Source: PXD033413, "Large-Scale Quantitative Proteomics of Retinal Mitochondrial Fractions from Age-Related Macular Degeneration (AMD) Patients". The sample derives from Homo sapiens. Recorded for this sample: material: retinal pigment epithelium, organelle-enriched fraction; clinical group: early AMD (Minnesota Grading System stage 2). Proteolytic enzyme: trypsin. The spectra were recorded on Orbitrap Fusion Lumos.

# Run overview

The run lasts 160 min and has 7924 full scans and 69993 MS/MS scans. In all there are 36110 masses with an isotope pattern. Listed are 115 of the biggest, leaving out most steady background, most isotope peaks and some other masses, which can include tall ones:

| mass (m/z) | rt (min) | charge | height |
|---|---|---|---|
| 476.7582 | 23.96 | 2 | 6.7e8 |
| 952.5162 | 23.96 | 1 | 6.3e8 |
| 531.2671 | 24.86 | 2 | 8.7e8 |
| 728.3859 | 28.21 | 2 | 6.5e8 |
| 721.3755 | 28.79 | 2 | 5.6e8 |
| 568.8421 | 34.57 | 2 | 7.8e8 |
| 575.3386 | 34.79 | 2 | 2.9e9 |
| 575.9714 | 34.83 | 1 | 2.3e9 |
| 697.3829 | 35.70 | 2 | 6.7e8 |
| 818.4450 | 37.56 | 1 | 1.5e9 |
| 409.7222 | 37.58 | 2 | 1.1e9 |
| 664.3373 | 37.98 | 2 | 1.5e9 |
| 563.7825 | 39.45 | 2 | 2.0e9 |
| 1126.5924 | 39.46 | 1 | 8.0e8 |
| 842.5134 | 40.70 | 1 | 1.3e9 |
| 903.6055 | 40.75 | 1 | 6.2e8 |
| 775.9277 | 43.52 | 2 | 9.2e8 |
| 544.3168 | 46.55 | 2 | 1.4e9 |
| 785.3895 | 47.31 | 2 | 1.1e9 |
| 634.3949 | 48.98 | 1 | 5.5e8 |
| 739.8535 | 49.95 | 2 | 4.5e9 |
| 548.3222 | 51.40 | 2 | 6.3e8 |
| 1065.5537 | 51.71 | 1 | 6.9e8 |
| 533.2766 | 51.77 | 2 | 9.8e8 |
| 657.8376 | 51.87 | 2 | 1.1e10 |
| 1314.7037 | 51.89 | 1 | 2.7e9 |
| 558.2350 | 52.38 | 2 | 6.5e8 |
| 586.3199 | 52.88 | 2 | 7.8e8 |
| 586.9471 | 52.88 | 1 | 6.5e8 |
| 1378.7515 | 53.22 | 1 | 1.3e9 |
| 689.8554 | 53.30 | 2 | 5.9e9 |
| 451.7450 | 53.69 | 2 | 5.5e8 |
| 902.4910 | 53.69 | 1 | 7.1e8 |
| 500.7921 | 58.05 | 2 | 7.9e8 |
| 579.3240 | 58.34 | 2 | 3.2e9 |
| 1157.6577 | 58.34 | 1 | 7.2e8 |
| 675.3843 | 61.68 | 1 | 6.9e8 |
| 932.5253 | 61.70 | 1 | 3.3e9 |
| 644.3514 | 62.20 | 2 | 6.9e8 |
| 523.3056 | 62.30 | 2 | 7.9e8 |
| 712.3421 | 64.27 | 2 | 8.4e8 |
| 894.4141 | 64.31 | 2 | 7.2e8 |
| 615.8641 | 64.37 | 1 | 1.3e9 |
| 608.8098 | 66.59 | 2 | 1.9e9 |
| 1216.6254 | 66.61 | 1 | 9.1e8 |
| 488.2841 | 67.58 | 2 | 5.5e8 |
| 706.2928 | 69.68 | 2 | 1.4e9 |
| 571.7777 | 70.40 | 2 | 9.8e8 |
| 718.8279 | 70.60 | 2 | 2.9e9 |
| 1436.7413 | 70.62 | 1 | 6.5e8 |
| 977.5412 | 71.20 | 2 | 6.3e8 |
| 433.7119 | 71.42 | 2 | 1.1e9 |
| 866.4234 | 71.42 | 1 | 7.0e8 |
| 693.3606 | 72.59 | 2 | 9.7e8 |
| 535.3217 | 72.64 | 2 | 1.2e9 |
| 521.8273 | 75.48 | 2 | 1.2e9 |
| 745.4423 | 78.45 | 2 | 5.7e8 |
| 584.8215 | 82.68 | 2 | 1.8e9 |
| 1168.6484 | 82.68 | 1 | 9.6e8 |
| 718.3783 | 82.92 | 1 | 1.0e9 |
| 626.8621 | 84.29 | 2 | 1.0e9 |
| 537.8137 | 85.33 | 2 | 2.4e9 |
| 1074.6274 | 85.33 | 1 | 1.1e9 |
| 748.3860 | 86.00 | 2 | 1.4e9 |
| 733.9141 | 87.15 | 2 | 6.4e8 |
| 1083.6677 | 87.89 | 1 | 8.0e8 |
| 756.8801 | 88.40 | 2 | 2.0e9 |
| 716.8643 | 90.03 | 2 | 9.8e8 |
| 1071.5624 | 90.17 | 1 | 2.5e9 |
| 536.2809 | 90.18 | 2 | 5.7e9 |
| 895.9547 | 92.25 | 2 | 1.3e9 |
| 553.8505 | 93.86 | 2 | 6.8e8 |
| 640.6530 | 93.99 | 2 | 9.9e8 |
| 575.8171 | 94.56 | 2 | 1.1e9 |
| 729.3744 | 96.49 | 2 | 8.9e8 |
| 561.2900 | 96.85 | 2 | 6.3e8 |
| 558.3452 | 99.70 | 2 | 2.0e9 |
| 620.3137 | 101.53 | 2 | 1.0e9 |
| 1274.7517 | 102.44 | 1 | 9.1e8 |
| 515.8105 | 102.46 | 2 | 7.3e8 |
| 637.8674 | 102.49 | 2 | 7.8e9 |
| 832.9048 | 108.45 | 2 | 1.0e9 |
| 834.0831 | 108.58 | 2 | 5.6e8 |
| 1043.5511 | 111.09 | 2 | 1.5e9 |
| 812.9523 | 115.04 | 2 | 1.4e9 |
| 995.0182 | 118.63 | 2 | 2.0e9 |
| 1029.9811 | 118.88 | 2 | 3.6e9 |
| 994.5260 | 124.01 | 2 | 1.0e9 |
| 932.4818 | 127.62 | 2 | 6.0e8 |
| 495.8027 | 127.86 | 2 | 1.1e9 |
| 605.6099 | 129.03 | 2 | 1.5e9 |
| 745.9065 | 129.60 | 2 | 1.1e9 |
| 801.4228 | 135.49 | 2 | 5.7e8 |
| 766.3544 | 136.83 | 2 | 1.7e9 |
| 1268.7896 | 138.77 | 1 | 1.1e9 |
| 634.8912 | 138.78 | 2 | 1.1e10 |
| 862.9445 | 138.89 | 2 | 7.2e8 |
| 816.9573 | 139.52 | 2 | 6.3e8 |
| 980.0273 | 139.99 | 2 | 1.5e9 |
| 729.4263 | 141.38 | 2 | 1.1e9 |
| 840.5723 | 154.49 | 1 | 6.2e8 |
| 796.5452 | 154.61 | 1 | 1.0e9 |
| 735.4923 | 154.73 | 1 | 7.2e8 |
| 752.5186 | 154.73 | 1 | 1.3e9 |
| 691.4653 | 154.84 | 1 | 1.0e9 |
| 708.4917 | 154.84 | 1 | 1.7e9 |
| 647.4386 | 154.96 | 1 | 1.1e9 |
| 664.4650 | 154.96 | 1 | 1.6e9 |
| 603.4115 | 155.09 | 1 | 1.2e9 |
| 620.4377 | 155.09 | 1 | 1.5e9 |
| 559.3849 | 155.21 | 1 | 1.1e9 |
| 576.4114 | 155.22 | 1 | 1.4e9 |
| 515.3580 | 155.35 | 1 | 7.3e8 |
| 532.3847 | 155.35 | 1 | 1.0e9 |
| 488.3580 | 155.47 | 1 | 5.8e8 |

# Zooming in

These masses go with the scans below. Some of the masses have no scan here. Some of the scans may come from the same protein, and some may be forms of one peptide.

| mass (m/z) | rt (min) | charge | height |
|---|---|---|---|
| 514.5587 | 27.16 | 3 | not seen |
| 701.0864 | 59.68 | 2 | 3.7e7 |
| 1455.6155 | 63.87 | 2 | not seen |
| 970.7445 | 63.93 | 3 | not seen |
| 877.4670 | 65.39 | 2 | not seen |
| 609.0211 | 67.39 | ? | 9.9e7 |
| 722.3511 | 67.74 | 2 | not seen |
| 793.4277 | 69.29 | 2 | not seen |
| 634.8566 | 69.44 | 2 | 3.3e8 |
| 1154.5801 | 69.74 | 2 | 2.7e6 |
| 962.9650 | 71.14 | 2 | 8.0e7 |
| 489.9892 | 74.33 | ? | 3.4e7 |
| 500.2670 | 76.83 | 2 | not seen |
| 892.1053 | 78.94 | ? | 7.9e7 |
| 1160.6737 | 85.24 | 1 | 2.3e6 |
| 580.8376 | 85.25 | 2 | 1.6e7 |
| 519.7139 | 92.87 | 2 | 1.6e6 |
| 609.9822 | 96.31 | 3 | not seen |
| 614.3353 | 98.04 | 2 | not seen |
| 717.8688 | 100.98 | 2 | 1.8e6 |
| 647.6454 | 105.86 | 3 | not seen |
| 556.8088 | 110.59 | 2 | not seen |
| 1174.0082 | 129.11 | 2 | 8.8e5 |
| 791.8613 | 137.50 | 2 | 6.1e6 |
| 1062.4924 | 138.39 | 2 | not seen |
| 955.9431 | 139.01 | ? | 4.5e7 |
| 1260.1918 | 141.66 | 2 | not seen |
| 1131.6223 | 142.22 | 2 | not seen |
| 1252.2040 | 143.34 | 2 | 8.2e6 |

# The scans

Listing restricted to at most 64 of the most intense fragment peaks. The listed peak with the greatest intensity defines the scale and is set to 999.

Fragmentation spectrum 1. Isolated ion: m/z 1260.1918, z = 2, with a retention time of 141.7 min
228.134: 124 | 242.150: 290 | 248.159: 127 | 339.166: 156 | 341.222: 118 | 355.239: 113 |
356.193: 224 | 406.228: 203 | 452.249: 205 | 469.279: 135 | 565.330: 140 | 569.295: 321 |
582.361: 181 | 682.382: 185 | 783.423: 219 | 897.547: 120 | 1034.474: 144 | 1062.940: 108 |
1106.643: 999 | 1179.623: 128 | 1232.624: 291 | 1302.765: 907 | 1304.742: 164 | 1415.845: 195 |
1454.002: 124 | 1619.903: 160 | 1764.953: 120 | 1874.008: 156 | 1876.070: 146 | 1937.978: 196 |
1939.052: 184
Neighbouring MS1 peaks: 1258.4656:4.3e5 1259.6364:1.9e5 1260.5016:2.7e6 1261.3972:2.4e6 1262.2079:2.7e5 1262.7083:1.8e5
Marked peaks:
- y2 +TK, 248.159
- y4 +SA, 406.228
- y5 +Y, 569.295
- y6 +I, 682.382
- y7 +T, 783.423
- y10 +PLL, 1106.643
- y12 +PV, 1302.765
- y13 +L, 1415.845
- y15 +GM[+15.9949], 1619.903
- b3 +GAI, 242.150
- b5 +LN, 469.279
- b6 +I, 582.361
- b5-NH3, 452.249
- b6-NH3, 565.330
- internal LN, 228.134
Peptide call: GAILNISSGSGM[+15.9949]LPVPLLTIYSATK (confidence 0.99)
Protein: Very-long-chain 3-oxoacyl-CoA reductase (HSD17B12, Q53GQ0)

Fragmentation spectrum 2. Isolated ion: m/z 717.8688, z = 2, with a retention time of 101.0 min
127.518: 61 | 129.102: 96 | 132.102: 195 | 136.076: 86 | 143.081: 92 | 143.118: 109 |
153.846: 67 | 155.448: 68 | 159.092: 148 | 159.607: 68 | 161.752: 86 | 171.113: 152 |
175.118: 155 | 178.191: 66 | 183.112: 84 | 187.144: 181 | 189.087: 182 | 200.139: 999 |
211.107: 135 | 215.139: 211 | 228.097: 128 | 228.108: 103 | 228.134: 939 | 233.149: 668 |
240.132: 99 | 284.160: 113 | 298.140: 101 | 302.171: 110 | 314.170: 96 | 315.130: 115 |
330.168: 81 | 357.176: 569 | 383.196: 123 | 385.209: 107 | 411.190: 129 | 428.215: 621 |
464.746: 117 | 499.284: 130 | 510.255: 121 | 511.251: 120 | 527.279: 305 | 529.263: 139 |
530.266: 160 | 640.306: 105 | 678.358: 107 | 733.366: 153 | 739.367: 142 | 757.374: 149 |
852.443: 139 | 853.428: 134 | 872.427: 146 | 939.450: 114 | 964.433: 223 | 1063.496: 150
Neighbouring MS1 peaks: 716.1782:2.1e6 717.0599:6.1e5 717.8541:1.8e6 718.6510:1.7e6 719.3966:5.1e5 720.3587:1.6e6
Marked peaks:
- y1 +I, 132.102
- y2 +T, 233.149
- y7, 678.358
- b2 +NL, 228.134
- b3 +E, 357.176
- b4 +A, 428.215
- b5 +V, 527.279
- b7 +ET, 757.374
- y2-H2O, 215.139
- y3-H2O, 302.171
- b2-NH3, 211.107
- b4-NH3, 411.190
- b5-NH3, 510.255
- b7-H2O, 739.367
- b8-H2O, 852.443
- b8-NH3, 853.428
- a2, 200.139
- a5, 499.284
- internal AV-CO, 143.118
- internal AV, 171.113
- internal ST, 189.087
- internal LEA, 314.170
Peptide call: NLEAVETLGSTSTI (confidence 0.99)
Protein: Sodium/potassium-transporting ATPase subunit alpha-3 (ATP1A3, P13637) (or a close relative)

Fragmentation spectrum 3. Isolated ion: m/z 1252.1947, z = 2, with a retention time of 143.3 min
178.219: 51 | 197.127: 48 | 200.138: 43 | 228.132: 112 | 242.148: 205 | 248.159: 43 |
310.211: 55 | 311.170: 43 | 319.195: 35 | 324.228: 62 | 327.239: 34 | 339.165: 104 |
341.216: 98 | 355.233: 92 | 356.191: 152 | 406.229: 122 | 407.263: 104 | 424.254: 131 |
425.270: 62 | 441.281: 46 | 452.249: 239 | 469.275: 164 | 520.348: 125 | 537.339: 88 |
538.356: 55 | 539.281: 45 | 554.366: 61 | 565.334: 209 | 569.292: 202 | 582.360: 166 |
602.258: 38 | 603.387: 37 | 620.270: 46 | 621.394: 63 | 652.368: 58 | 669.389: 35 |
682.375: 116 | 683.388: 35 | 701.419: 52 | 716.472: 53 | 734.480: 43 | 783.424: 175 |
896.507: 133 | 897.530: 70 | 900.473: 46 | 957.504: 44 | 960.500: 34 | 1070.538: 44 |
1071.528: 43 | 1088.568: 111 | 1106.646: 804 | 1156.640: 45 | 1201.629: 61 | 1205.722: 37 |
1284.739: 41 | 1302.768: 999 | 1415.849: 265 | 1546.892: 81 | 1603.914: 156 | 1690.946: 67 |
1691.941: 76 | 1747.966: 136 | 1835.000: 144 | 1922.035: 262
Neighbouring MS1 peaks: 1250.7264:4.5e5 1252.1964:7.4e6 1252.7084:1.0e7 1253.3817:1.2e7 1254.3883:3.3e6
Compared with scan 1, this peptide measures about 15.99 Da lighter. Shared peaks include scan 1's y2, y4, y5, y6, y7, y10, y12 and y13. Shifted by that mass: that scan's y15 to 1603.914.
Marked peaks:
- y2 +TK, 248.159
- y3 +A, 319.195
- y4 +S, 406.229
- y5 +Y, 569.292
- y6 +I, 682.375
- y7 +T, 783.424
- y8 +L, 896.507
- y10 +PL, 1106.646
- y11 +V, 1205.722
- y12 +P, 1302.768
- y13 +L, 1415.849
- y14 +M, 1546.892
- y15 +G, 1603.914
- y16 +S, 1690.946
- y17 +G, 1747.966
- y18 +S, 1835.000
- y19 +S, 1922.035
- b3 +GAI, 242.148
- b4 +L, 355.233
- b5 +N, 469.275
- b6 +I, 582.360
- b7 +S, 669.389
- b10 +SGS, 900.473
- b11 +G, 957.504
- b13 +ML, 1201.629
- b5-NH3, 452.249
- b6-NH3, 565.334
- b7-NH3, 652.368
- b12-H2O, 1070.538
- a4, 327.239
- a5, 441.281
- a6, 554.366
- internal PV, 197.127
- internal LN-CO, 200.138
- internal LN, 228.132
- internal LPV, 310.211
- internal PLL, 324.228
- internal ILN, 341.216
- internal LPVP, 407.263
- internal PVPLL, 520.348
- internal PLLTI, 538.356
- internal PVPLLT, 621.394
- internal PLLTIY, 701.419
- y16 isotope, 1691.941
Peptide call: GAILNISSGSGMLPVPLLTIYSATK (confidence 0.99)
Protein: Very-long-chain 3-oxoacyl-CoA reductase (HSD17B12, Q53GQ0)

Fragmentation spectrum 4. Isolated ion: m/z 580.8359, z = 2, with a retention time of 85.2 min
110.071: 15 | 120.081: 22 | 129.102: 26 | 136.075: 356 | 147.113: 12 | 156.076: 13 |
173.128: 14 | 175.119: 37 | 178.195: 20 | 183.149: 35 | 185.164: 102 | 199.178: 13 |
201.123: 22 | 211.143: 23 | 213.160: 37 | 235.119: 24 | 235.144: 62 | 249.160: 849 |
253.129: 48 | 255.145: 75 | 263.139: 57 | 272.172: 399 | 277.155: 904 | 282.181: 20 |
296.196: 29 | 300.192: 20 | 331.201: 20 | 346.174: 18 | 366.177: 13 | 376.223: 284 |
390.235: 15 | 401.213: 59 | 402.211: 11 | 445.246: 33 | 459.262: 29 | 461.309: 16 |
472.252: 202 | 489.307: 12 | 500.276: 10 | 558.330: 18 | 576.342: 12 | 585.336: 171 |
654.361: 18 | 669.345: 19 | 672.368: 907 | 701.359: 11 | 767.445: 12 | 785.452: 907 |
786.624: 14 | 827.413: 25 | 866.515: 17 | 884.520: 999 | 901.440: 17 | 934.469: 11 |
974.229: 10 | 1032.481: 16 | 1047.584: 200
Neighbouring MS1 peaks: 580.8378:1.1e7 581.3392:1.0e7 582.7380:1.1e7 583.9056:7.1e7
Marked peaks:
- y1 +R, 175.119
- y2 +P, 272.172
- y3 +E, 401.213
- y4 +A, 472.252
- y5 +L, 585.336
- y6 +S, 672.368
- y7 +I, 785.452
- y8 +V, 884.520
- y9 +Y, 1047.584
- b2 +IY, 277.155
- b3 +V, 376.223
- b4 +I, 489.307
- b5 +S, 576.342
- y2-NH3, 255.145
- y6-H2O, 654.361
- y7-H2O, 767.445
- y8-H2O, 866.515
- b5-H2O, 558.330
- a2, 249.160
- a4, 461.309
- internal IS-CO, 173.128
- internal VI-CO, 185.164
- internal IS, 201.123
- internal VI, 213.160
- internal YV-CO, 235.144
- internal YV, 263.139
- internal VIS-H2O, 282.181
- internal VIS, 300.192
- Imm-Y, 136.075
Peptide call: IYVISLAEPR (confidence 0.99)
Protein: Aspartate--tRNA ligase, cytoplasmic (DARS1, P14868)

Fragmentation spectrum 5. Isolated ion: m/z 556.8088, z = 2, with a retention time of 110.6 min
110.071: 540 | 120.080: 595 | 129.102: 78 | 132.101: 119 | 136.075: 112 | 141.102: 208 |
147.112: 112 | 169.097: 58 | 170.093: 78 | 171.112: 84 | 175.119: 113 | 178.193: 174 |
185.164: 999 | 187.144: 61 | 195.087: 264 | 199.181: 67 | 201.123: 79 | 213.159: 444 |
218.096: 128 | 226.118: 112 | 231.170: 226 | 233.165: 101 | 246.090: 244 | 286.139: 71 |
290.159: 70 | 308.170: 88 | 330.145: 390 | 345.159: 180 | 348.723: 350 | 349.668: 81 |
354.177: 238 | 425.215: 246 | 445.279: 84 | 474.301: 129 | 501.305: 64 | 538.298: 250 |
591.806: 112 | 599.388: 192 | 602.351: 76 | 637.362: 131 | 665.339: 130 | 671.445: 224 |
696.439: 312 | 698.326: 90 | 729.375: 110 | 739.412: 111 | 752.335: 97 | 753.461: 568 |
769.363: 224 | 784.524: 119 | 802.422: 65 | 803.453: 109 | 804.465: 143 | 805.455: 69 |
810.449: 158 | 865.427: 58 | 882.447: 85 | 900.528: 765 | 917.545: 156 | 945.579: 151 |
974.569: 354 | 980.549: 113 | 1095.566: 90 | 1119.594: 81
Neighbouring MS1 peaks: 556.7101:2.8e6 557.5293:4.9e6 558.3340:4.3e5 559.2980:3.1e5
Marked peaks:
- y1 +I, 132.101
- y2 +V, 231.170
- b2 +NM, 246.090
- b3 +V, 345.159
- b6 +PQQ, 698.326
- b7 +A, 769.363
- b8 +L, 882.447
- y2-H2O, 213.159
- b7-NH3, 752.335
- b8-NH3, 865.427
- a2, 218.096
Peptide call: NMVPQQALVI (confidence 0.90)
Protein: Sodium/potassium-transporting ATPase subunit alpha-3 (ATP1A3, P13637) (or a close relative)

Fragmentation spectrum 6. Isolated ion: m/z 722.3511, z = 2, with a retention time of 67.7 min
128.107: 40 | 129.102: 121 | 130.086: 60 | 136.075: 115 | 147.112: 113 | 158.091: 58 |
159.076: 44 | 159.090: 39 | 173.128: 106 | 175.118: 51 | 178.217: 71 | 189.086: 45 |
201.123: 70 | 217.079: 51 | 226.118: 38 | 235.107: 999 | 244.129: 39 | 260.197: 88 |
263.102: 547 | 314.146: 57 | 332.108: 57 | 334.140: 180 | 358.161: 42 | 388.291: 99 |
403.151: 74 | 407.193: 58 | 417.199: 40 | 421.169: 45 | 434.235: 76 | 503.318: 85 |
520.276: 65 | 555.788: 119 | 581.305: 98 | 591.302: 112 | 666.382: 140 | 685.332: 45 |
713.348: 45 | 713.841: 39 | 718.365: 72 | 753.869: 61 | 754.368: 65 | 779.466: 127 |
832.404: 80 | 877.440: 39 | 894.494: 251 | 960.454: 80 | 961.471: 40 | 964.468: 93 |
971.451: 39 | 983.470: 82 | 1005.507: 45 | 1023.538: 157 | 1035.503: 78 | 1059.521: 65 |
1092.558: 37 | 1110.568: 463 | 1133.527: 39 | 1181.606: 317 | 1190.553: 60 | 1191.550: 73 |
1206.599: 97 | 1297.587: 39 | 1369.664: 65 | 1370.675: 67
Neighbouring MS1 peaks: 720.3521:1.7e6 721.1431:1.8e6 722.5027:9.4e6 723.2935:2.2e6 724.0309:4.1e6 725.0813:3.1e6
Marked peaks:
- y1 +K, 147.112
- y2 +I, 260.197
- y3 +K, 388.291
- y4 +D, 503.318
- y5 +Y, 666.382
- y6 +I, 779.466
- y7 +D, 894.494
- y8 +E, 1023.538
- y9 +S, 1110.568
- y9 2+, 555.788
- y10 +A, 1181.606
- y10 2+, 591.302
- b2 +DF, 263.102
- b3 +A, 334.140
- b4 +S, 421.169
- b11, 1297.587
- y1-H2O, 129.102
- y1-NH3, 130.086
- y9-H2O, 1092.558
- a2, 235.107
- parent-H2O 2+, 713.348
- parent-NH3 2+, 713.841
- internal AS, 159.076
- internal DK, 244.129
- internal SED, 332.108
- internal EDI, 358.161
- internal YDK, 407.193
- internal IYDK, 520.276
- Imm-Y, 136.075
Peptide call: DFASEDIYDKIK (confidence 0.99)
Protein: Very-long-chain 3-oxoacyl-CoA reductase (HSD17B12, Q53GQ0)

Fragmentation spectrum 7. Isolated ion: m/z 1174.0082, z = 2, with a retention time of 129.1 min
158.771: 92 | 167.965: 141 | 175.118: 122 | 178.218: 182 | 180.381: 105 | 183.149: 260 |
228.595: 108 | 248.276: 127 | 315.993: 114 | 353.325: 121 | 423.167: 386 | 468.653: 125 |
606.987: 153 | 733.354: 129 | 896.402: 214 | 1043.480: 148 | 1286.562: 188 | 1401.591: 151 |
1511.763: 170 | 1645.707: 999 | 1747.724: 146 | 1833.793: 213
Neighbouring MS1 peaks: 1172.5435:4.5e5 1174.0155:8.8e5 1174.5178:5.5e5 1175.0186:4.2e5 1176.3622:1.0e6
Marked peaks:
- y1 +R, 175.118
- y6, 733.354
- y7 +Y, 896.402
- y8 +F, 1043.480
- y10 +NE, 1286.562
- y11 +D, 1401.591
- y13 +PF, 1645.707
- y15 +ST, 1833.793
Peptide call: GMDPLSTPFDNEFYNGLC[+57.0215]NR (confidence 0.90)
Protein: Complement component C9 (C9, P02748)

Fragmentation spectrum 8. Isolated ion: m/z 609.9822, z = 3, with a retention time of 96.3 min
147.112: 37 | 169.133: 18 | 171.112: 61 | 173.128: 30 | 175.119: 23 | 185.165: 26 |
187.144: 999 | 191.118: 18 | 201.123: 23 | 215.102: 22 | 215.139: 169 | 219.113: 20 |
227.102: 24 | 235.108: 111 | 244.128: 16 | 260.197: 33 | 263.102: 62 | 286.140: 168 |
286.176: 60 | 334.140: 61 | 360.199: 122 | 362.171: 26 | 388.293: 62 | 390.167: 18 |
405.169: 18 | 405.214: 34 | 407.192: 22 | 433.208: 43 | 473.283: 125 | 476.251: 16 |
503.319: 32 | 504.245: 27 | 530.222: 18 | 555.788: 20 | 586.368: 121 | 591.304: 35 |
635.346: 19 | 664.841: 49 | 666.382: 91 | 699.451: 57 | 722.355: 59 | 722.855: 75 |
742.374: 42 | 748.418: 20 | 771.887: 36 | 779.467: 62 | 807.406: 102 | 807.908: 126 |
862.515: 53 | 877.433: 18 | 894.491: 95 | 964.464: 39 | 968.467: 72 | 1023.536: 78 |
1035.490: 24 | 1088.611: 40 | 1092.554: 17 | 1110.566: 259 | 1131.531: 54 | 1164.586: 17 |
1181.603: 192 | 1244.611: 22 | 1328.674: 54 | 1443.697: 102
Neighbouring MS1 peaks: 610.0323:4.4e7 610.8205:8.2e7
Against scan 6, this peptide measures about 384.24 Da heavier. The peaks in common include that scan's y5, y6, y7, y8, y9, y9 2+, y10 and y10 2+.
Marked peaks:
- y1 +K, 147.112
- y2 +I, 260.197
- y3 +K, 388.293
- y4 +D, 503.319
- y5 +Y, 666.382
- y6 +I, 779.467
- y7 +D, 894.491
- y8 +E, 1023.536
- y9 +S, 1110.566
- y9 2+, 555.788
- y10 +A, 1181.603
- y10 2+, 591.304
- y11 +F, 1328.674
- y11 2+, 664.841
- y12 +D, 1443.697
- y12 2+, 722.355
- y13 2+ +V, 771.887
- y14 2+ +A, 807.406
- b2 +TI, 215.139
- b3 +A, 286.176
- y9-H2O, 1092.554
- y10-NH3, 1164.586
- a2, 187.144
- internal AV, 171.112
- internal FA-CO, 191.118
- internal VD, 215.102
- internal FA, 219.113
- internal DF-CO, 235.108
- internal DK, 244.128
- internal DF, 263.102
- internal AVD, 286.140
- internal DFA, 334.140
- internal VDF, 362.171
- internal YDK, 407.192
- internal AVDF, 433.208
- y12 2+ isotope, 722.855
- y14 2+ isotope, 807.908
Peptide call: TIAVDFASEDIYDKIK (confidence 0.99)
Protein: Very-long-chain 3-oxoacyl-CoA reductase (HSD17B12, Q53GQ0)
Likely co-fragmented peptide: VIQGQTDPEYLLLGQR, 3+, precursor 610.66. Ions: y1 175.119, y3 360.199, y4 473.283, y5 586.368, y6 699.451, b7 742.374, y7 862.515, b9 968.467, y9 1088.611, b10 1131.531, b11 1244.611

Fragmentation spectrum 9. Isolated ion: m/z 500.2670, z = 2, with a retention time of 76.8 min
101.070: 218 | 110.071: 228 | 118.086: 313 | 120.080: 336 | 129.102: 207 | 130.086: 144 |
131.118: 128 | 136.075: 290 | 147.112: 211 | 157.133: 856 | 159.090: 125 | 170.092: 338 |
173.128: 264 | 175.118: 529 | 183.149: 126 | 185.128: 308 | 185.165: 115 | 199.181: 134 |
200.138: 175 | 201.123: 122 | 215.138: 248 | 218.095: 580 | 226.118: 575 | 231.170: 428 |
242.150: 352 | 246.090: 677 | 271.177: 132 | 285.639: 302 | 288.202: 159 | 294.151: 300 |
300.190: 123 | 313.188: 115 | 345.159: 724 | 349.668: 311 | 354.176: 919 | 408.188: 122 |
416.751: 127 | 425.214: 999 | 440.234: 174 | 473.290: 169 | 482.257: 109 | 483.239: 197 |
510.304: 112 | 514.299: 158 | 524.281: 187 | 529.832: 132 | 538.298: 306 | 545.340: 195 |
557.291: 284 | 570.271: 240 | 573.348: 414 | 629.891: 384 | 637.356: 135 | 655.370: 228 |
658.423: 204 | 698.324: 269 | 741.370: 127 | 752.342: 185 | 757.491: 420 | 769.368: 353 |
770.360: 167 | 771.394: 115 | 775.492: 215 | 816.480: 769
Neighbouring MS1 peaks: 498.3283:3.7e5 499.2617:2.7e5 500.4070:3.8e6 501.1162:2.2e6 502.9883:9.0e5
Against scan 5, the neutral mass is about 113.08 Da lighter. The peaks in common include that scan's b2, b3, b6 and b7. Moved by the same mass: that scan's y2 to 118.086 (y1 here).
Marked peaks:
- y1 +V, 118.086
- y2 +L, 231.170
- y6, 655.370
- b2 +NM, 246.090
- b3 +V, 345.159
- b5 +PQ, 570.271
- b6 +Q, 698.324
- b7 +A, 769.368
- b7-NH3, 752.342
- a2, 218.095
- a7, 741.370
- internal QAL, 313.188
- internal PQQ, 354.176
- internal PQQA, 425.214
- internal PQQAL, 538.298
- Imm-Q, 101.070
Peptide call: NMVPQQALV (confidence 0.99)
Protein: Sodium/potassium-transporting ATPase subunit alpha-3 (ATP1A3, P13637) (or a close relative)

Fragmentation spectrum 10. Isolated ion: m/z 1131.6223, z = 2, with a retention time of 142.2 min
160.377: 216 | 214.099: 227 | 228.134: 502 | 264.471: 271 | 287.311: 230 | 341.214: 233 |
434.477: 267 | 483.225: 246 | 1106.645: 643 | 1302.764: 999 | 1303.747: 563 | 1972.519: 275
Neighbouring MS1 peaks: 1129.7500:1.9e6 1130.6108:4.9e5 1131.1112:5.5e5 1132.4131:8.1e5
Relative to scan 3, this peptide measures about 241.14 Da lighter. Recurring here: scan 3's y10 and y12. Shifted by that mass: that scan's b5 to 228.134 (b2 here), b6 to 341.214 (b3 here).
Marked peaks:
- y10, 1106.645
- y12 +PV, 1302.764
- b2 +LN, 228.134
- b3 +I, 341.214
Peptide call: LNISSGSGMLPVPLLTIYSATK (confidence 0.60)
Protein: Very-long-chain 3-oxoacyl-CoA reductase (HSD17B12, Q53GQ0), if the peptide is right

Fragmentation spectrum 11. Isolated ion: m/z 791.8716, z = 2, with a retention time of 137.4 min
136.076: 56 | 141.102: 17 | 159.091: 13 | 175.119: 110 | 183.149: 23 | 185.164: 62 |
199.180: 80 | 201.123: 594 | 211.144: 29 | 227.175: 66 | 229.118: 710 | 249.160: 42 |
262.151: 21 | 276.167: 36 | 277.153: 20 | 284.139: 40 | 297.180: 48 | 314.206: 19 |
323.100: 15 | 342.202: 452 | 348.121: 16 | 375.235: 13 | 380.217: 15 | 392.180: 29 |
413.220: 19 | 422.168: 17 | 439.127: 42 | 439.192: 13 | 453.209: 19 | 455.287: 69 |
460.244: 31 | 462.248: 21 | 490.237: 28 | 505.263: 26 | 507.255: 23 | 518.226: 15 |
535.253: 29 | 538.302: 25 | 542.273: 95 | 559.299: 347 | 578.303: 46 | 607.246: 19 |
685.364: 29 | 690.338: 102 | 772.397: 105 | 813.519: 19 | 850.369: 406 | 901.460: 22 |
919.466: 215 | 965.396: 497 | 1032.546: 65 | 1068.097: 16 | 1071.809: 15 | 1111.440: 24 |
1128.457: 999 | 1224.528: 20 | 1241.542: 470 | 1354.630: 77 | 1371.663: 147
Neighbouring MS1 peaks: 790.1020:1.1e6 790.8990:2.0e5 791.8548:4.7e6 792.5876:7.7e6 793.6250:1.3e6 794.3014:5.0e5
Marked peaks:
- y1 +R, 175.119
- y2 +T, 276.167
- y3 +W, 462.248
- y4 +P, 559.299
- y5 +M, 690.338
- y6 +C[+57.0215], 850.369
- y7 +D, 965.396
- y8 +Y, 1128.457
- y9 +L, 1241.542
- y10 +L, 1354.630
- b2 +DL, 229.118
- b3 +L, 342.202
- b4 +L, 455.287
- y4-NH3, 542.273
- y8-NH3, 1111.440
- a2, 201.123
- a3, 314.206
- internal LL-CO, 199.180
- internal LL, 227.175
- internal LY-CO, 249.160
- internal LY, 277.153
- internal PW, 284.139
- internal LYD, 392.180
- internal YDC[+57.0215], 439.127
- internal LLYD, 505.263
- Imm-Y, 136.076
- Imm-W, 159.091
Peptide call: DLLLYDC[+57.0215]MPWTR (confidence 0.99)
Protein: Beta-2-syntrophin (SNTB2, Q13425)

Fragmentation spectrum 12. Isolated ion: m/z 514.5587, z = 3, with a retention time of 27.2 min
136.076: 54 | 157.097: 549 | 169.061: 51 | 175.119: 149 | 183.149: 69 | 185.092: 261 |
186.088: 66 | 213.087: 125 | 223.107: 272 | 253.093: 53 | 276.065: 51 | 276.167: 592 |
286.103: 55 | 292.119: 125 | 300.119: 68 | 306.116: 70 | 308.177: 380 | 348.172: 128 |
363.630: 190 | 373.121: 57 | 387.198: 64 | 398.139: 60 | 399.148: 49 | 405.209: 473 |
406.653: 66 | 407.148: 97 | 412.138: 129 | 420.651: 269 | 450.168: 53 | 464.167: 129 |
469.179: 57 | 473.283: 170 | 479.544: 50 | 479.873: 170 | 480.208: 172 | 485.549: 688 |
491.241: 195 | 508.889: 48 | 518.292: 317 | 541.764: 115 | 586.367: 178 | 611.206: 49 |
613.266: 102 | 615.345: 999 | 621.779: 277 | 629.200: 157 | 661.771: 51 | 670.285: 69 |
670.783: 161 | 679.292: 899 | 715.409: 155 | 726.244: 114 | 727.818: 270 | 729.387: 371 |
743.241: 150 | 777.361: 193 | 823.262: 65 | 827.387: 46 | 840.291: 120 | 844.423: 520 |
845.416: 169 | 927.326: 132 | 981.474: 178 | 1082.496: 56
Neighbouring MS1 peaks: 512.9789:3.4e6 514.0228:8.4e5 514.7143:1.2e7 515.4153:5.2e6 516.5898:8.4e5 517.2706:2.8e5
Marked peaks:
- y1 +R, 175.119
- y2 +T, 276.167
- y3 +E, 405.209
- y4 +L, 518.292
- y5 +P, 615.345
- y5 2+, 308.177
- y6 +N, 729.387
- y8 +HD, 981.474
- y8 2+, 491.241
- y9 2+ +T, 541.764
- y10 2+ +C[+57.0215], 621.779
- y11 2+ +D, 679.292
- y12 2+ +P, 727.818
- y12 3+, 485.549
- b2 +SP, 185.092
- b3 +D, 300.119
- b7 2+, 407.148
- b8 +N, 927.326
- b8 2+, 464.167
- y3-H2O, 387.198
- y7-NH3, 827.387
- y10-NH3 2+, 613.266
- y11-H2O 2+, 670.285
- y11-NH3 2+, 670.783
- b7-H2O 2+, 398.139
- a2, 157.097
- parent-NH3 3+, 508.889
- internal PD, 213.087
- internal HD, 253.093
- internal DC[+57.0215], 276.065
Peptide call: SPDC[+57.0215]THDNPLETR (confidence 0.99)
Protein: Sodium/potassium-transporting ATPase subunit alpha-3 (ATP1A3, P13637)

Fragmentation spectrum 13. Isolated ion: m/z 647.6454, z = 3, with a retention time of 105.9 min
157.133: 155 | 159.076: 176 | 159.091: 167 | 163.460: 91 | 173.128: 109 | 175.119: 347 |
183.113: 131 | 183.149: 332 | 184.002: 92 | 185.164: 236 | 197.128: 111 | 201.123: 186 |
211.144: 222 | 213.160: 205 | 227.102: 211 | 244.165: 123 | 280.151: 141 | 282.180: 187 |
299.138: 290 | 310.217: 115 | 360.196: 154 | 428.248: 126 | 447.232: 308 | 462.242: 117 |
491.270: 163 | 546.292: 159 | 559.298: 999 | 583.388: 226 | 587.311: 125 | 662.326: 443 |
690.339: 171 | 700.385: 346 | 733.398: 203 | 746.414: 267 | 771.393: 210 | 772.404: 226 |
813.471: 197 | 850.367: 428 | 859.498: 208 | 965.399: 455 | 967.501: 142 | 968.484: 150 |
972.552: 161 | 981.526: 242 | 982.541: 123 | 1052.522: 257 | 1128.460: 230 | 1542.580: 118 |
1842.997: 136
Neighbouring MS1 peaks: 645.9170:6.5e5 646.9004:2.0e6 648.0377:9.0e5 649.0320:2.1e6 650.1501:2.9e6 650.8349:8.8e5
Against scan 11, the neutral mass is about 358.19 Da heavier. The peaks in common include that scan's y1, y3, y4, y5, y6, y7 and y8. Shifted by that mass: scan 11's b2 to 587.311 (b5 here), b3 to 700.385 (b6 here), b4 to 813.471 (b7 here).
Marked peaks:
- y1 +R, 175.119
- y3 +WT, 462.242
- y4 +P, 559.298
- y4 2+, 280.151
- y5 +M, 690.339
- y6 +C[+57.0215], 850.367
- y7 +D, 965.399
- y8 +Y, 1128.460
- b5, 587.311
- b6 +L, 700.385
- b7 +L, 813.471
- b9 2+ +YD, 546.292
- Imm-W, 159.091
Peptide call: TEKDLLLYDC[+57.0215]MPWTR (confidence 0.99)
Protein: Beta-2-syntrophin (SNTB2, Q13425)

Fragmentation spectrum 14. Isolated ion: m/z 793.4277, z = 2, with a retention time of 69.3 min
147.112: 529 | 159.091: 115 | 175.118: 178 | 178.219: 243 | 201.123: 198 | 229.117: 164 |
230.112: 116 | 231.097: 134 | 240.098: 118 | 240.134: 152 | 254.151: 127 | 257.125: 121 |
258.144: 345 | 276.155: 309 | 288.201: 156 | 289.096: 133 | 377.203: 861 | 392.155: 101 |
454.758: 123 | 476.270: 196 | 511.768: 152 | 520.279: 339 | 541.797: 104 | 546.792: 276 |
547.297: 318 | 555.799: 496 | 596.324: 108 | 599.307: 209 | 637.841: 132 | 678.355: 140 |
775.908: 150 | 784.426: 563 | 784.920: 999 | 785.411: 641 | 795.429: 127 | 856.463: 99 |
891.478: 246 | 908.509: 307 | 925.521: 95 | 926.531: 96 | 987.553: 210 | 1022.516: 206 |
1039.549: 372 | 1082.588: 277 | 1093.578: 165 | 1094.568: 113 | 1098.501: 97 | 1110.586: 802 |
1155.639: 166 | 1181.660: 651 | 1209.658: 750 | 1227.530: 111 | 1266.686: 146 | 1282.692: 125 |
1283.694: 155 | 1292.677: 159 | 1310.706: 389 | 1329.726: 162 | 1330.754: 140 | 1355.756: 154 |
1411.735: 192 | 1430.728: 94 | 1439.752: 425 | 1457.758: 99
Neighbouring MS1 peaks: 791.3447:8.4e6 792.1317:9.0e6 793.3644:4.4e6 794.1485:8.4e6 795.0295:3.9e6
Marked peaks:
- y1 +K, 147.112
- y2 +E, 276.155
- y3 +T, 377.203
- y4 +V, 476.270
- y6 +MA, 678.355
- y9 +PVL, 987.553
- y11 +WR, 1329.726
- b2 +QQ, 257.125
- b4 +WR, 599.307
- b6 +PV, 795.429
- b7 +L, 908.509
- b7 2+, 454.758
- b8 +M, 1039.549
- b8 2+, 520.279
- b9 +A, 1110.586
- b9 2+, 555.799
- b10 +V, 1209.658
- b11 +T, 1310.706
- b12 +E, 1439.752
- y2-H2O, 258.144
- b2-NH3, 240.098
- b7-NH3, 891.478
- b8-NH3, 1022.516
- b8-NH3 2+, 511.768
- b9-H2O 2+, 546.792
- b10-H2O 2+, 596.324
- a9, 1082.588
- a10, 1181.660
- parent-H2O 2+, 784.426
- parent-NH3 2+, 784.920
- internal VT, 201.123
- internal TE, 231.097
- Imm-W, 159.091
- b9-H2O 2+ isotope, 547.297
Peptide call: QQWRPVLMAVTEK (confidence 0.99)
Protein: Beta-2-syntrophin (SNTB2, Q13425)

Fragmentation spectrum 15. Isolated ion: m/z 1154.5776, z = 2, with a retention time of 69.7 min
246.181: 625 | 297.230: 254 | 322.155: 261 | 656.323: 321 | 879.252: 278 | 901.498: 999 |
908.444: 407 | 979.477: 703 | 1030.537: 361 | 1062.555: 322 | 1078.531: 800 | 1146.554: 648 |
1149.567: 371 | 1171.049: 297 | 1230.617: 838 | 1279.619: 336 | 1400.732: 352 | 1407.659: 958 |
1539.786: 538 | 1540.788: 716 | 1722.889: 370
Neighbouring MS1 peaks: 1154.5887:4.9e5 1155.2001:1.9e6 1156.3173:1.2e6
Marked peaks:
- y2 +VK, 246.181
- y9, 901.498
- y10 +E, 1030.537
- y12 +AE, 1230.617
- y14 +AV, 1400.732
- y17 +ANH, 1722.889
- b8, 908.444
- b9 +A, 979.477
- b10 +V, 1078.531
- b11 +A, 1149.567
- b13 +EE, 1407.659
Peptide call: AWQSLANHAVAEEPAGTSLEVK (confidence 0.90)
Protein: Peroxisome assembly protein 26 (PEX26, Q7Z412)

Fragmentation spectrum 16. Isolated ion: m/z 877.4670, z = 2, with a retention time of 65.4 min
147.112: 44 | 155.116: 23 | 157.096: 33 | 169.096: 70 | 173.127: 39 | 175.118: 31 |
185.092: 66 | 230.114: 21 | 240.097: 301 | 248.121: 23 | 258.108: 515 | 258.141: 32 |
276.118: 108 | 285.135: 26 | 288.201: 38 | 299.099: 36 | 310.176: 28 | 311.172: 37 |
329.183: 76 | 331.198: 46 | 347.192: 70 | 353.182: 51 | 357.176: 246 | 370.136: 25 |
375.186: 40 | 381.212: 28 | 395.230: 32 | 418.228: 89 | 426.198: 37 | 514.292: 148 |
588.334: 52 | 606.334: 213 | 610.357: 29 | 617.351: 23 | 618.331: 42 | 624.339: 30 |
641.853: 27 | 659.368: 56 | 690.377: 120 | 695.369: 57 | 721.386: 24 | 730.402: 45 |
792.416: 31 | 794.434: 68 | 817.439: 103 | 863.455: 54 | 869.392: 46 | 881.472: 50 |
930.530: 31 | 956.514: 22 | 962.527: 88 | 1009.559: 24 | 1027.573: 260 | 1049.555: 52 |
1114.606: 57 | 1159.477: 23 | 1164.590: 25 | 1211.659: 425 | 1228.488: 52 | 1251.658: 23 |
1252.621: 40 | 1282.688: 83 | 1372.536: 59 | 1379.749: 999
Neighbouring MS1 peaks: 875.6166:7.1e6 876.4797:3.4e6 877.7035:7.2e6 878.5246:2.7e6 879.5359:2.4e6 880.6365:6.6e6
Marked peaks:
- y1 +K, 147.112
- y3 +PS, 331.198
- y4 +S, 418.228
- y6 +AV, 588.334
- y7 +A, 659.368
- y8 +A, 730.402
- y9 +S, 817.439
- y10 +L, 930.530
- y11 +P, 1027.573
- y11 2+, 514.292
- y12 +S, 1114.606
- y13 +P, 1211.659
- y13 2+, 606.334
- y14 +A, 1282.688
- y14 2+, 641.853
- y15 +P, 1379.749
- y15 2+, 690.377
- b3 +SST, 276.118
- b4 +V, 375.186
- y11-H2O, 1009.559
- b3-H2O, 258.108
- b4-H2O, 357.176
- a3, 248.121
- a4, 347.192
- internal PS-CO, 157.096
- internal PA, 169.096
- internal PS, 185.092
- internal SAA, 230.114
- internal AAVS, 329.183
- internal PAPS, 353.182
- internal PSPL, 395.230
Peptide call: SSTVPAPSPLSAAAVSPSK (confidence 0.99)
Protein: Reticulon-4 (RTN4, Q9NQC3)

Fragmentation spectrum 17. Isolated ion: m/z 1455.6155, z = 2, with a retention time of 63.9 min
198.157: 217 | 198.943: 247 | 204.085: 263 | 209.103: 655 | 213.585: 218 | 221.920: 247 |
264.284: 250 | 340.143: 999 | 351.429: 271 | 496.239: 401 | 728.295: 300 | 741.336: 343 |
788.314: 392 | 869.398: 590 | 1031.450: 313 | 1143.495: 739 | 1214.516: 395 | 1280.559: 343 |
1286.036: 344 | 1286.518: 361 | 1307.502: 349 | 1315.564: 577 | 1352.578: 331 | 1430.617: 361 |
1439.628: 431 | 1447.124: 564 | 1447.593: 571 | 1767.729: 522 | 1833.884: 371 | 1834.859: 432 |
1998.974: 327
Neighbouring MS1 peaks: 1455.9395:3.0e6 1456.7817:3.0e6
Marked peaks:
- y4, 496.239
- y7 +SGT, 741.336
- y8 +Q, 869.398
- y11 +TED, 1214.516
- y12 +T, 1315.564
- y16, 1767.729
- y22 2+, 1286.036
- b2 +AH, 209.103
- b3 +M, 340.143
- b6 +WFD, 788.314
- b9 +NQI, 1143.495
- b10 +H, 1280.559
Peptide call: AHMWFDNQIHEADTTEDQSGTSFDK (confidence 0.90)
Protein: Sodium/potassium-transporting ATPase subunit alpha-3 (ATP1A3, P13637)

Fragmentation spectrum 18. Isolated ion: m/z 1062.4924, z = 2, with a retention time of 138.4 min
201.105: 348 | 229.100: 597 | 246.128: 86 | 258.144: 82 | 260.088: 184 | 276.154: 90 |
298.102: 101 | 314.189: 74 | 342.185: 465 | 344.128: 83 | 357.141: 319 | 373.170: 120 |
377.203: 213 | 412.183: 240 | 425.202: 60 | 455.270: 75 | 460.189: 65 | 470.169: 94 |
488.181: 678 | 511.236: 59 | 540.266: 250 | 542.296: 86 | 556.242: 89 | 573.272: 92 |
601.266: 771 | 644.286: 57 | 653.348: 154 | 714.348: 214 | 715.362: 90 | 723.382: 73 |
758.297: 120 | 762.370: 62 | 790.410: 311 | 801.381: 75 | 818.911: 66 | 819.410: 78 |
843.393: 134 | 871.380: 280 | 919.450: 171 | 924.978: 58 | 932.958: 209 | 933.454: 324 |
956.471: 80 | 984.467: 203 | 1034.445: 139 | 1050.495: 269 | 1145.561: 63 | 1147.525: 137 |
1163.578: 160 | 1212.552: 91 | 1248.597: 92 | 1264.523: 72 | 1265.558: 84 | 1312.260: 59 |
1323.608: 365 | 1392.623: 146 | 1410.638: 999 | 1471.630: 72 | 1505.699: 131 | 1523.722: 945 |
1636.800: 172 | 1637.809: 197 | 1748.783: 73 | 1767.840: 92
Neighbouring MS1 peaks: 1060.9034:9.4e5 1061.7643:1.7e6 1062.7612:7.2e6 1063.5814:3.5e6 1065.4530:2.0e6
Marked peaks:
- y2 +EK, 276.154
- y3 +T, 377.203
- y4 +Y, 540.266
- y5 +L, 653.348
- y6 +H, 790.410
- y7 +E, 919.450
- y8 +M, 1050.495
- y9 +L, 1163.578
- y10 +C[+57.0215], 1323.608
- y11 +S, 1410.638
- y12 +L, 1523.722
- y12 2+, 762.370
- y13 +I, 1636.800
- y13 2+, 818.911
- y14 +M, 1767.840
- y15 2+ +P, 932.958
- b3 +SGD, 260.088
- b4 +P, 357.141
- b5 +M, 488.181
- b6 +I, 601.266
- b7 +L, 714.348
- b8 +S, 801.381
- b13, 1471.630
- y2-H2O, 258.144
- y9-H2O, 1145.561
- y11-H2O, 1392.623
- y12-H2O, 1505.699
- b5-H2O, 470.169
- a5, 460.189
- a6, 573.272
- internal PM-CO, 201.105
- internal PM, 229.100
- internal PMI, 342.185
- internal DPM, 344.128
- internal PMIL, 455.270
- internal LMEH, 511.236
- y13 2+ isotope, 819.410
- y15 2+ isotope, 933.454
- y13 isotope, 1637.809
Peptide call: SGDPMILSC[+57.0215]LMEHLYTEK (confidence 0.99)
Protein: Golgi apparatus protein 1 (GLG1, Q92896)

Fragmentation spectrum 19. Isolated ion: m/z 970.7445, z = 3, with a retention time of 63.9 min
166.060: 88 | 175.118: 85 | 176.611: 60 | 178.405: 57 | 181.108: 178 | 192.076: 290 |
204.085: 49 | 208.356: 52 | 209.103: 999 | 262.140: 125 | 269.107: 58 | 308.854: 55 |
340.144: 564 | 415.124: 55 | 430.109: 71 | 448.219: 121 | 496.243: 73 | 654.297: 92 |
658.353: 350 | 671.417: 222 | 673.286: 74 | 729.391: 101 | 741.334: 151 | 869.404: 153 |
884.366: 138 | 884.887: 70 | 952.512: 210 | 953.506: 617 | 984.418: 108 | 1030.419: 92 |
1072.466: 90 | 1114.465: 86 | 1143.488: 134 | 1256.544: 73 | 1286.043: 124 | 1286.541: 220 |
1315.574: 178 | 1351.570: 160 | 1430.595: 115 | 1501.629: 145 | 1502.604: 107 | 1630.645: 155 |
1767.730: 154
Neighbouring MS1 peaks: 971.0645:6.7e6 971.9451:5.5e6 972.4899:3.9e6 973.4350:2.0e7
Same neutral mass as scan 17, at another charge and at about the same time. Recurring here: that scan's b3, b9, y4, y7, y8, y12, y16 and y22 2+.
Marked peaks:
- y2 +DK, 262.140
- y4 +SF, 496.243
- y6 +GT, 654.297
- y7 +S, 741.334
- y8 +Q, 869.404
- y9 +D, 984.418
- y12 +TTE, 1315.574
- y13 +D, 1430.595
- y14 +A, 1501.629
- y15 +E, 1630.645
- y16 +H, 1767.730
- y16 2+, 884.366
- y22 2+, 1286.043
- y23 2+ +M, 1351.570
- b2 +AH, 209.103
- b3 +M, 340.144
- b5 +WF, 673.286
- b8 +DNQ, 1030.419
- b9 +I, 1143.488
- a2, 181.108
- internal HM, 269.107
- y22 2+ isotope, 1286.541
Peptide call: AHMWFDNQIHEADTTEDQSGTSFDK (confidence 0.99)
Protein: Sodium/potassium-transporting ATPase subunit alpha-3 (ATP1A3, P13637)

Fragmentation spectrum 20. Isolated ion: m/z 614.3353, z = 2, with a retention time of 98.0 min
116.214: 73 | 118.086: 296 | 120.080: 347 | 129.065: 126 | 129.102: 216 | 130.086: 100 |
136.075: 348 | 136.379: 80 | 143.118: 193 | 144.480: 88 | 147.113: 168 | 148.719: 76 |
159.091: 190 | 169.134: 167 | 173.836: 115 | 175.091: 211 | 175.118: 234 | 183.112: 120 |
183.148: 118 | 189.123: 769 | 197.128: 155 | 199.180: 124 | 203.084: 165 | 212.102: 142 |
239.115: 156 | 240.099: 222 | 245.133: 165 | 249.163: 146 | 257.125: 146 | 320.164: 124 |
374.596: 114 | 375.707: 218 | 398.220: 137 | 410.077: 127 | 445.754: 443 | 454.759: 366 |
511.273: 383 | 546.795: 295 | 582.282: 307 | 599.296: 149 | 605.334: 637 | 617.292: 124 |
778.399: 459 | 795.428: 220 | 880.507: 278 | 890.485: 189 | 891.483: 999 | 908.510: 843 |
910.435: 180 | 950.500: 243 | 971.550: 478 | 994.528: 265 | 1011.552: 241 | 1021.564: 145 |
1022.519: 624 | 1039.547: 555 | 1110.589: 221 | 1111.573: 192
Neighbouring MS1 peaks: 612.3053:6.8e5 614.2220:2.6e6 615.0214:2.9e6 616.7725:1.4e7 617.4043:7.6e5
Relative to scan 14, this peptide measures about 358.18 Da lighter. The peaks in common include scan 14's b2, b4, b6, b7, b7 2+, b8 and b9. Shifted by that mass: scan 14's y4 to 118.086 (y1 here), y6 to 320.164 (y3 here), y11 to 971.550 (y8 here).
Marked peaks:
- y1 +V, 118.086
- y2 +A, 189.123
- y3 +M, 320.164
- y8, 971.550
- b2 +QQ, 257.125
- b4 +WR, 599.296
- b6 +PV, 795.428
- b6 2+, 398.220
- b7 +L, 908.510
- b7 2+, 454.759
- b8 +M, 1039.547
- b9 +A, 1110.589
- b2-H2O, 239.115
- b2-NH3, 240.099
- b4-NH3, 582.282
- b6-NH3, 778.399
- b7-H2O, 890.485
- b7-NH3, 891.483
- b7-H2O 2+, 445.754
- b8-NH3, 1022.519
- b8-H2O 2+, 511.273
- b9-H2O 2+, 546.795
- a8, 1011.552
- parent-H2O 2+, 605.334
- internal PV-CO, 169.134
- internal MA-CO, 175.091
- internal PV, 197.128
- internal MA, 203.084
- internal LM, 245.133
- Imm-W, 159.091
Peptide call: QQWRPVLMAV (confidence 0.99)
Protein: Beta-2-syntrophin (SNTB2, Q13425)

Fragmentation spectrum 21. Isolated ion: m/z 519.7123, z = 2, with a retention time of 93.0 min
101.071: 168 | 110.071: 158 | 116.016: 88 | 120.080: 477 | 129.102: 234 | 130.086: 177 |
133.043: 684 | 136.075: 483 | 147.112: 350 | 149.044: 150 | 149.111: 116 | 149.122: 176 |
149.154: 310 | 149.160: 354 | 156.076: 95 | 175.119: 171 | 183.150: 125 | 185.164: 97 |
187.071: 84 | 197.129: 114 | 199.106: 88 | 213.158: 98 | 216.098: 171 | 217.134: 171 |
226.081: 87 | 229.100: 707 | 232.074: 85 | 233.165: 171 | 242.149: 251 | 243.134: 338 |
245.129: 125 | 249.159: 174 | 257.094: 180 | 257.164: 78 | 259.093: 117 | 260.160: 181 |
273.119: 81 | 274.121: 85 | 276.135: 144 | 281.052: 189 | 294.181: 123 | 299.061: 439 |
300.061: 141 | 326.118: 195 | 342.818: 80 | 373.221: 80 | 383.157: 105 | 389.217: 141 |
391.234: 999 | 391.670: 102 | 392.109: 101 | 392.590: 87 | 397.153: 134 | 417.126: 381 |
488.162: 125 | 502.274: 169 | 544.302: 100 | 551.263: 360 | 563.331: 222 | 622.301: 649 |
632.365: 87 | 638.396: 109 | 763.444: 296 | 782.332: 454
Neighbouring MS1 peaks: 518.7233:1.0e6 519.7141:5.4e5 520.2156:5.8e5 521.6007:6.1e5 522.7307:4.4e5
Marked peaks:
- y1 +K, 147.112
- y2 +F, 294.181
- y3 +P, 391.234
- y4 +C[+57.0215], 551.263
- y4 2+, 276.135
- y5 +A, 622.301
- y6 +C[+57.0215], 782.332
- y6 2+, 391.670
- b2 +C[+39.9949]L, 257.094
- b3 +C[+57.0215], 417.126
- b4 +A, 488.162
- y1-H2O, 129.102
- y1-NH3, 130.086
- y3-H2O, 373.221
- y6-NH3 2+, 383.157
- a1, 116.016
- a2, 229.100
- Imm-F, 120.080
- Imm-C(cam), 133.043
Peptide call: C[+39.9949]LC[+57.0215]AC[+57.0215]PFK (confidence 0.75)
Protein: Complement component C9 (C9, P02748), if the peptide is right

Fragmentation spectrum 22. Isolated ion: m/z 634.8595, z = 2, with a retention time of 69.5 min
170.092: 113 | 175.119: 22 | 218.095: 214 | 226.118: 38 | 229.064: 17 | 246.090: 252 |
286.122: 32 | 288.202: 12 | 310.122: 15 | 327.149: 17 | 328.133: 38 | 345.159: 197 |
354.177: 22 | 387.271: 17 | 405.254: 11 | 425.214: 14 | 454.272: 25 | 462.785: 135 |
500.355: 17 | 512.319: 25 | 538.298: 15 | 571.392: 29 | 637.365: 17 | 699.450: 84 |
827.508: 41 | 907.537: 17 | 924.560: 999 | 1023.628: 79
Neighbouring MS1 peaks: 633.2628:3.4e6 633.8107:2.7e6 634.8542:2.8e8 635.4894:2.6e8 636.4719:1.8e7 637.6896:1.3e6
Relative to scan 5, this peptide measures about 156.10 Da heavier. The peaks in common include that scan's b2 and b3. Shifted by that mass: that scan's y1 to 288.202 (y2 here), y2 to 387.271 (y3 here).
Marked peaks:
- y1 +R, 175.119
- y2 +I, 288.202
- y3 +V, 387.271
- y4 +L, 500.355
- y5 +A, 571.392
- y6 +Q, 699.450
- y7 +Q, 827.508
- y8 +P, 924.560
- y8 2+, 462.785
- y9 +V, 1023.628
- y9 2+, 512.319
- b2 +NM, 246.090
- b3 +V, 345.159
- y8-NH3, 907.537
- y8-NH3 2+, 454.272
- b2-NH3, 229.064
- b3-H2O, 327.149
- b3-NH3, 328.133
- a2, 218.095
- internal PQ, 226.118
- internal PQQ, 354.177
- internal PQQA, 425.214
- internal PQQAL, 538.298
- internal PQQALV, 637.365
Peptide call: NMVPQQALVIR (confidence 0.99)
Protein: Sodium/potassium-transporting ATPase subunit alpha-3 (ATP1A3, P13637) (or a close relative)

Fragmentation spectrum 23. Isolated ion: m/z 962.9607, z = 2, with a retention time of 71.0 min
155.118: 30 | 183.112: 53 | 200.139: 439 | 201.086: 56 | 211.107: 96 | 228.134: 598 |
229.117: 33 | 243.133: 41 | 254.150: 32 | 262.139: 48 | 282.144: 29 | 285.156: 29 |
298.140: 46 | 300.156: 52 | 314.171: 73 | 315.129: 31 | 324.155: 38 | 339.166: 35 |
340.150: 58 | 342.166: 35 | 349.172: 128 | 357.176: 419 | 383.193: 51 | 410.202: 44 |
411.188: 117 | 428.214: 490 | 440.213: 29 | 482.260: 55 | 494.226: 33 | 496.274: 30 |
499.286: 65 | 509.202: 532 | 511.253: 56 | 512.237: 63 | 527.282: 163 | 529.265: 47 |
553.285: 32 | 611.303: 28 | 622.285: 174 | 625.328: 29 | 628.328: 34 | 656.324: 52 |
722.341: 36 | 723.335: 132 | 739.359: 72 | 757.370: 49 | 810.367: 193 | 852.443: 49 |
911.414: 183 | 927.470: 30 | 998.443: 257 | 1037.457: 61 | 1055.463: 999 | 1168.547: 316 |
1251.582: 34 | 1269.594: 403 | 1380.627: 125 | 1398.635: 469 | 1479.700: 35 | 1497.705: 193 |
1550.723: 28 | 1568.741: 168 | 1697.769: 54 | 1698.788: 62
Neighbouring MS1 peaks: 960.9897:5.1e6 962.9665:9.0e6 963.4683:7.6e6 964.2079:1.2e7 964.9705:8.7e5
Relative to scan 2, this peptide measures about 490.18 Da heavier. Shared peaks include that scan's b2, b3, b4, b5 and b7. Moved by the same mass: scan 2's y1 to 622.285 (y5 here), y2 to 723.335 (y6 here), y7 to 1168.547 (y11 here).
Marked peaks:
- y2 +DK, 262.139
- y3 +S, 349.172
- y4 +C[+57.0215], 509.202
- y5 +I, 622.285
- y6 +T, 723.335
- y7 +S, 810.367
- y8 +T, 911.414
- y9 +S, 998.443
- y10 +G, 1055.463
- y11 +L, 1168.547
- y12 +T, 1269.594
- y13 +E, 1398.635
- y14 +V, 1497.705
- y15 +A, 1568.741
- b2 +NL, 228.134
- b3 +E, 357.176
- b4 +A, 428.214
- b5 +V, 527.282
- b6 +E, 656.324
- b7 +T, 757.370
- b9 +LG, 927.470
- y10-H2O, 1037.457
- y12-H2O, 1251.582
- y13-H2O, 1380.627
- y14-H2O, 1479.700
- y15-H2O, 1550.723
- b2-NH3, 211.107
- b3-H2O, 339.166
- b3-NH3, 340.150
- b4-H2O, 410.202
- b4-NH3, 411.188
- b7-H2O, 739.359
- b8-H2O, 852.443
- a2, 200.139
- a5, 499.286
- a6, 628.328
- internal EA, 201.086
- internal VE, 229.117
- internal LE, 243.133
- internal EAV-H2O, 282.144
- internal EAV, 300.156
- internal LEA, 314.171
Peptide call: NLEAVETLGSTSTIC[+57.0215]SDK (confidence 0.99)
Protein: Sodium/potassium-transporting ATPase subunit alpha-3 (ATP1A3, P13637) (or a close relative)

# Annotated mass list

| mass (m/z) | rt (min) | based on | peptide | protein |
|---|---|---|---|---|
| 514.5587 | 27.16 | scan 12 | SPDC[+57.0215]THDNPLETR | ATP1A3 |
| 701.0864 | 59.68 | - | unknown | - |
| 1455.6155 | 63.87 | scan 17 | AHMWFDNQIHEADTTEDQSGTSFDK | ATP1A3 |
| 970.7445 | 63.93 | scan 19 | AHMWFDNQIHEADTTEDQSGTSFDK | ATP1A3 |
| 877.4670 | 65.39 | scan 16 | SSTVPAPSPLSAAAVSPSK | RTN4 |
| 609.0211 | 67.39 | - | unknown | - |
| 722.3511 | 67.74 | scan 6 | DFASEDIYDKIK | HSD17B12 |
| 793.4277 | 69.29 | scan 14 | QQWRPVLMAVTEK | SNTB2 |
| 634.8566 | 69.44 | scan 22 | NMVPQQALVIR | ATP1A3 (or a close relative) |
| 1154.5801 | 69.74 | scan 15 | AWQSLANHAVAEEPAGTSLEVK | PEX26 |
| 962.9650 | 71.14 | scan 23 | NLEAVETLGSTSTIC[+57.0215]SDK | ATP1A3 (or a close relative) |
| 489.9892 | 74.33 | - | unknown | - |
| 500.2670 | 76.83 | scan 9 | NMVPQQALV | ATP1A3 (or a close relative) |
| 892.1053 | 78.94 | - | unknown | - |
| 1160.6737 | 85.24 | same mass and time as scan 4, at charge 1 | IYVISLAEPR | DARS1 |
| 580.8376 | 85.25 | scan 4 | IYVISLAEPR | DARS1 |
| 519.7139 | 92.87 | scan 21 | C[+39.9949]LC[+57.0215]AC[+57.0215]PFK (uncertain) | C9, if the peptide is right |
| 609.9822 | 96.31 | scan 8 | TIAVDFASEDIYDKIK | HSD17B12 |
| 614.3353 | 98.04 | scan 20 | QQWRPVLMAV | SNTB2 |
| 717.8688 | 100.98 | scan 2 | NLEAVETLGSTSTI | ATP1A3 (or a close relative) |
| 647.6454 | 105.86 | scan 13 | TEKDLLLYDC[+57.0215]MPWTR | SNTB2 |
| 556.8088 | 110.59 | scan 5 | NMVPQQALVI | ATP1A3 (or a close relative) |
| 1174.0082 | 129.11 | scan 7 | GMDPLSTPFDNEFYNGLC[+57.0215]NR | C9 |
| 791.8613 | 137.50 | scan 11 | DLLLYDC[+57.0215]MPWTR | SNTB2 |
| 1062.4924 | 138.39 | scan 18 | SGDPMILSC[+57.0215]LMEHLYTEK | GLG1 |
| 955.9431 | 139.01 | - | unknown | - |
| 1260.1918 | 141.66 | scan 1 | GAILNISSGSGM[+15.9949]LPVPLLTIYSATK | HSD17B12 |
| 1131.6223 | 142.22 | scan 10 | LNISSGSGMLPVPLLTIYSATK (uncertain) | HSD17B12, if the peptide is right |
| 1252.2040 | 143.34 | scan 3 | GAILNISSGSGMLPVPLLTIYSATK | HSD17B12 |

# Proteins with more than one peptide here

- Scans 1, 3, 6 and 8: 3 peptides of Very-long-chain 3-oxoacyl-CoA reductase (HSD17B12, Q53GQ0). These scans cover residues 104-119 and 182-206 of its 312 residues. Scan 10 may belong here too.
- Scans 2, 5, 9, 12, 17, 19, 22 and 23: 7 peptides of Sodium/potassium-transporting ATPase subunit alpha-3 (ATP1A3, P13637). These scans cover residues 153-163, 218-230, 350-367 and 379-403 of its 1013 residues. 5 of the peptides could also come from a close relative.
- Scans 11, 13, 14 and 20: 4 peptides of Beta-2-syntrophin (SNTB2, Q13425). These scans cover residues 343-367 of its 540 residues.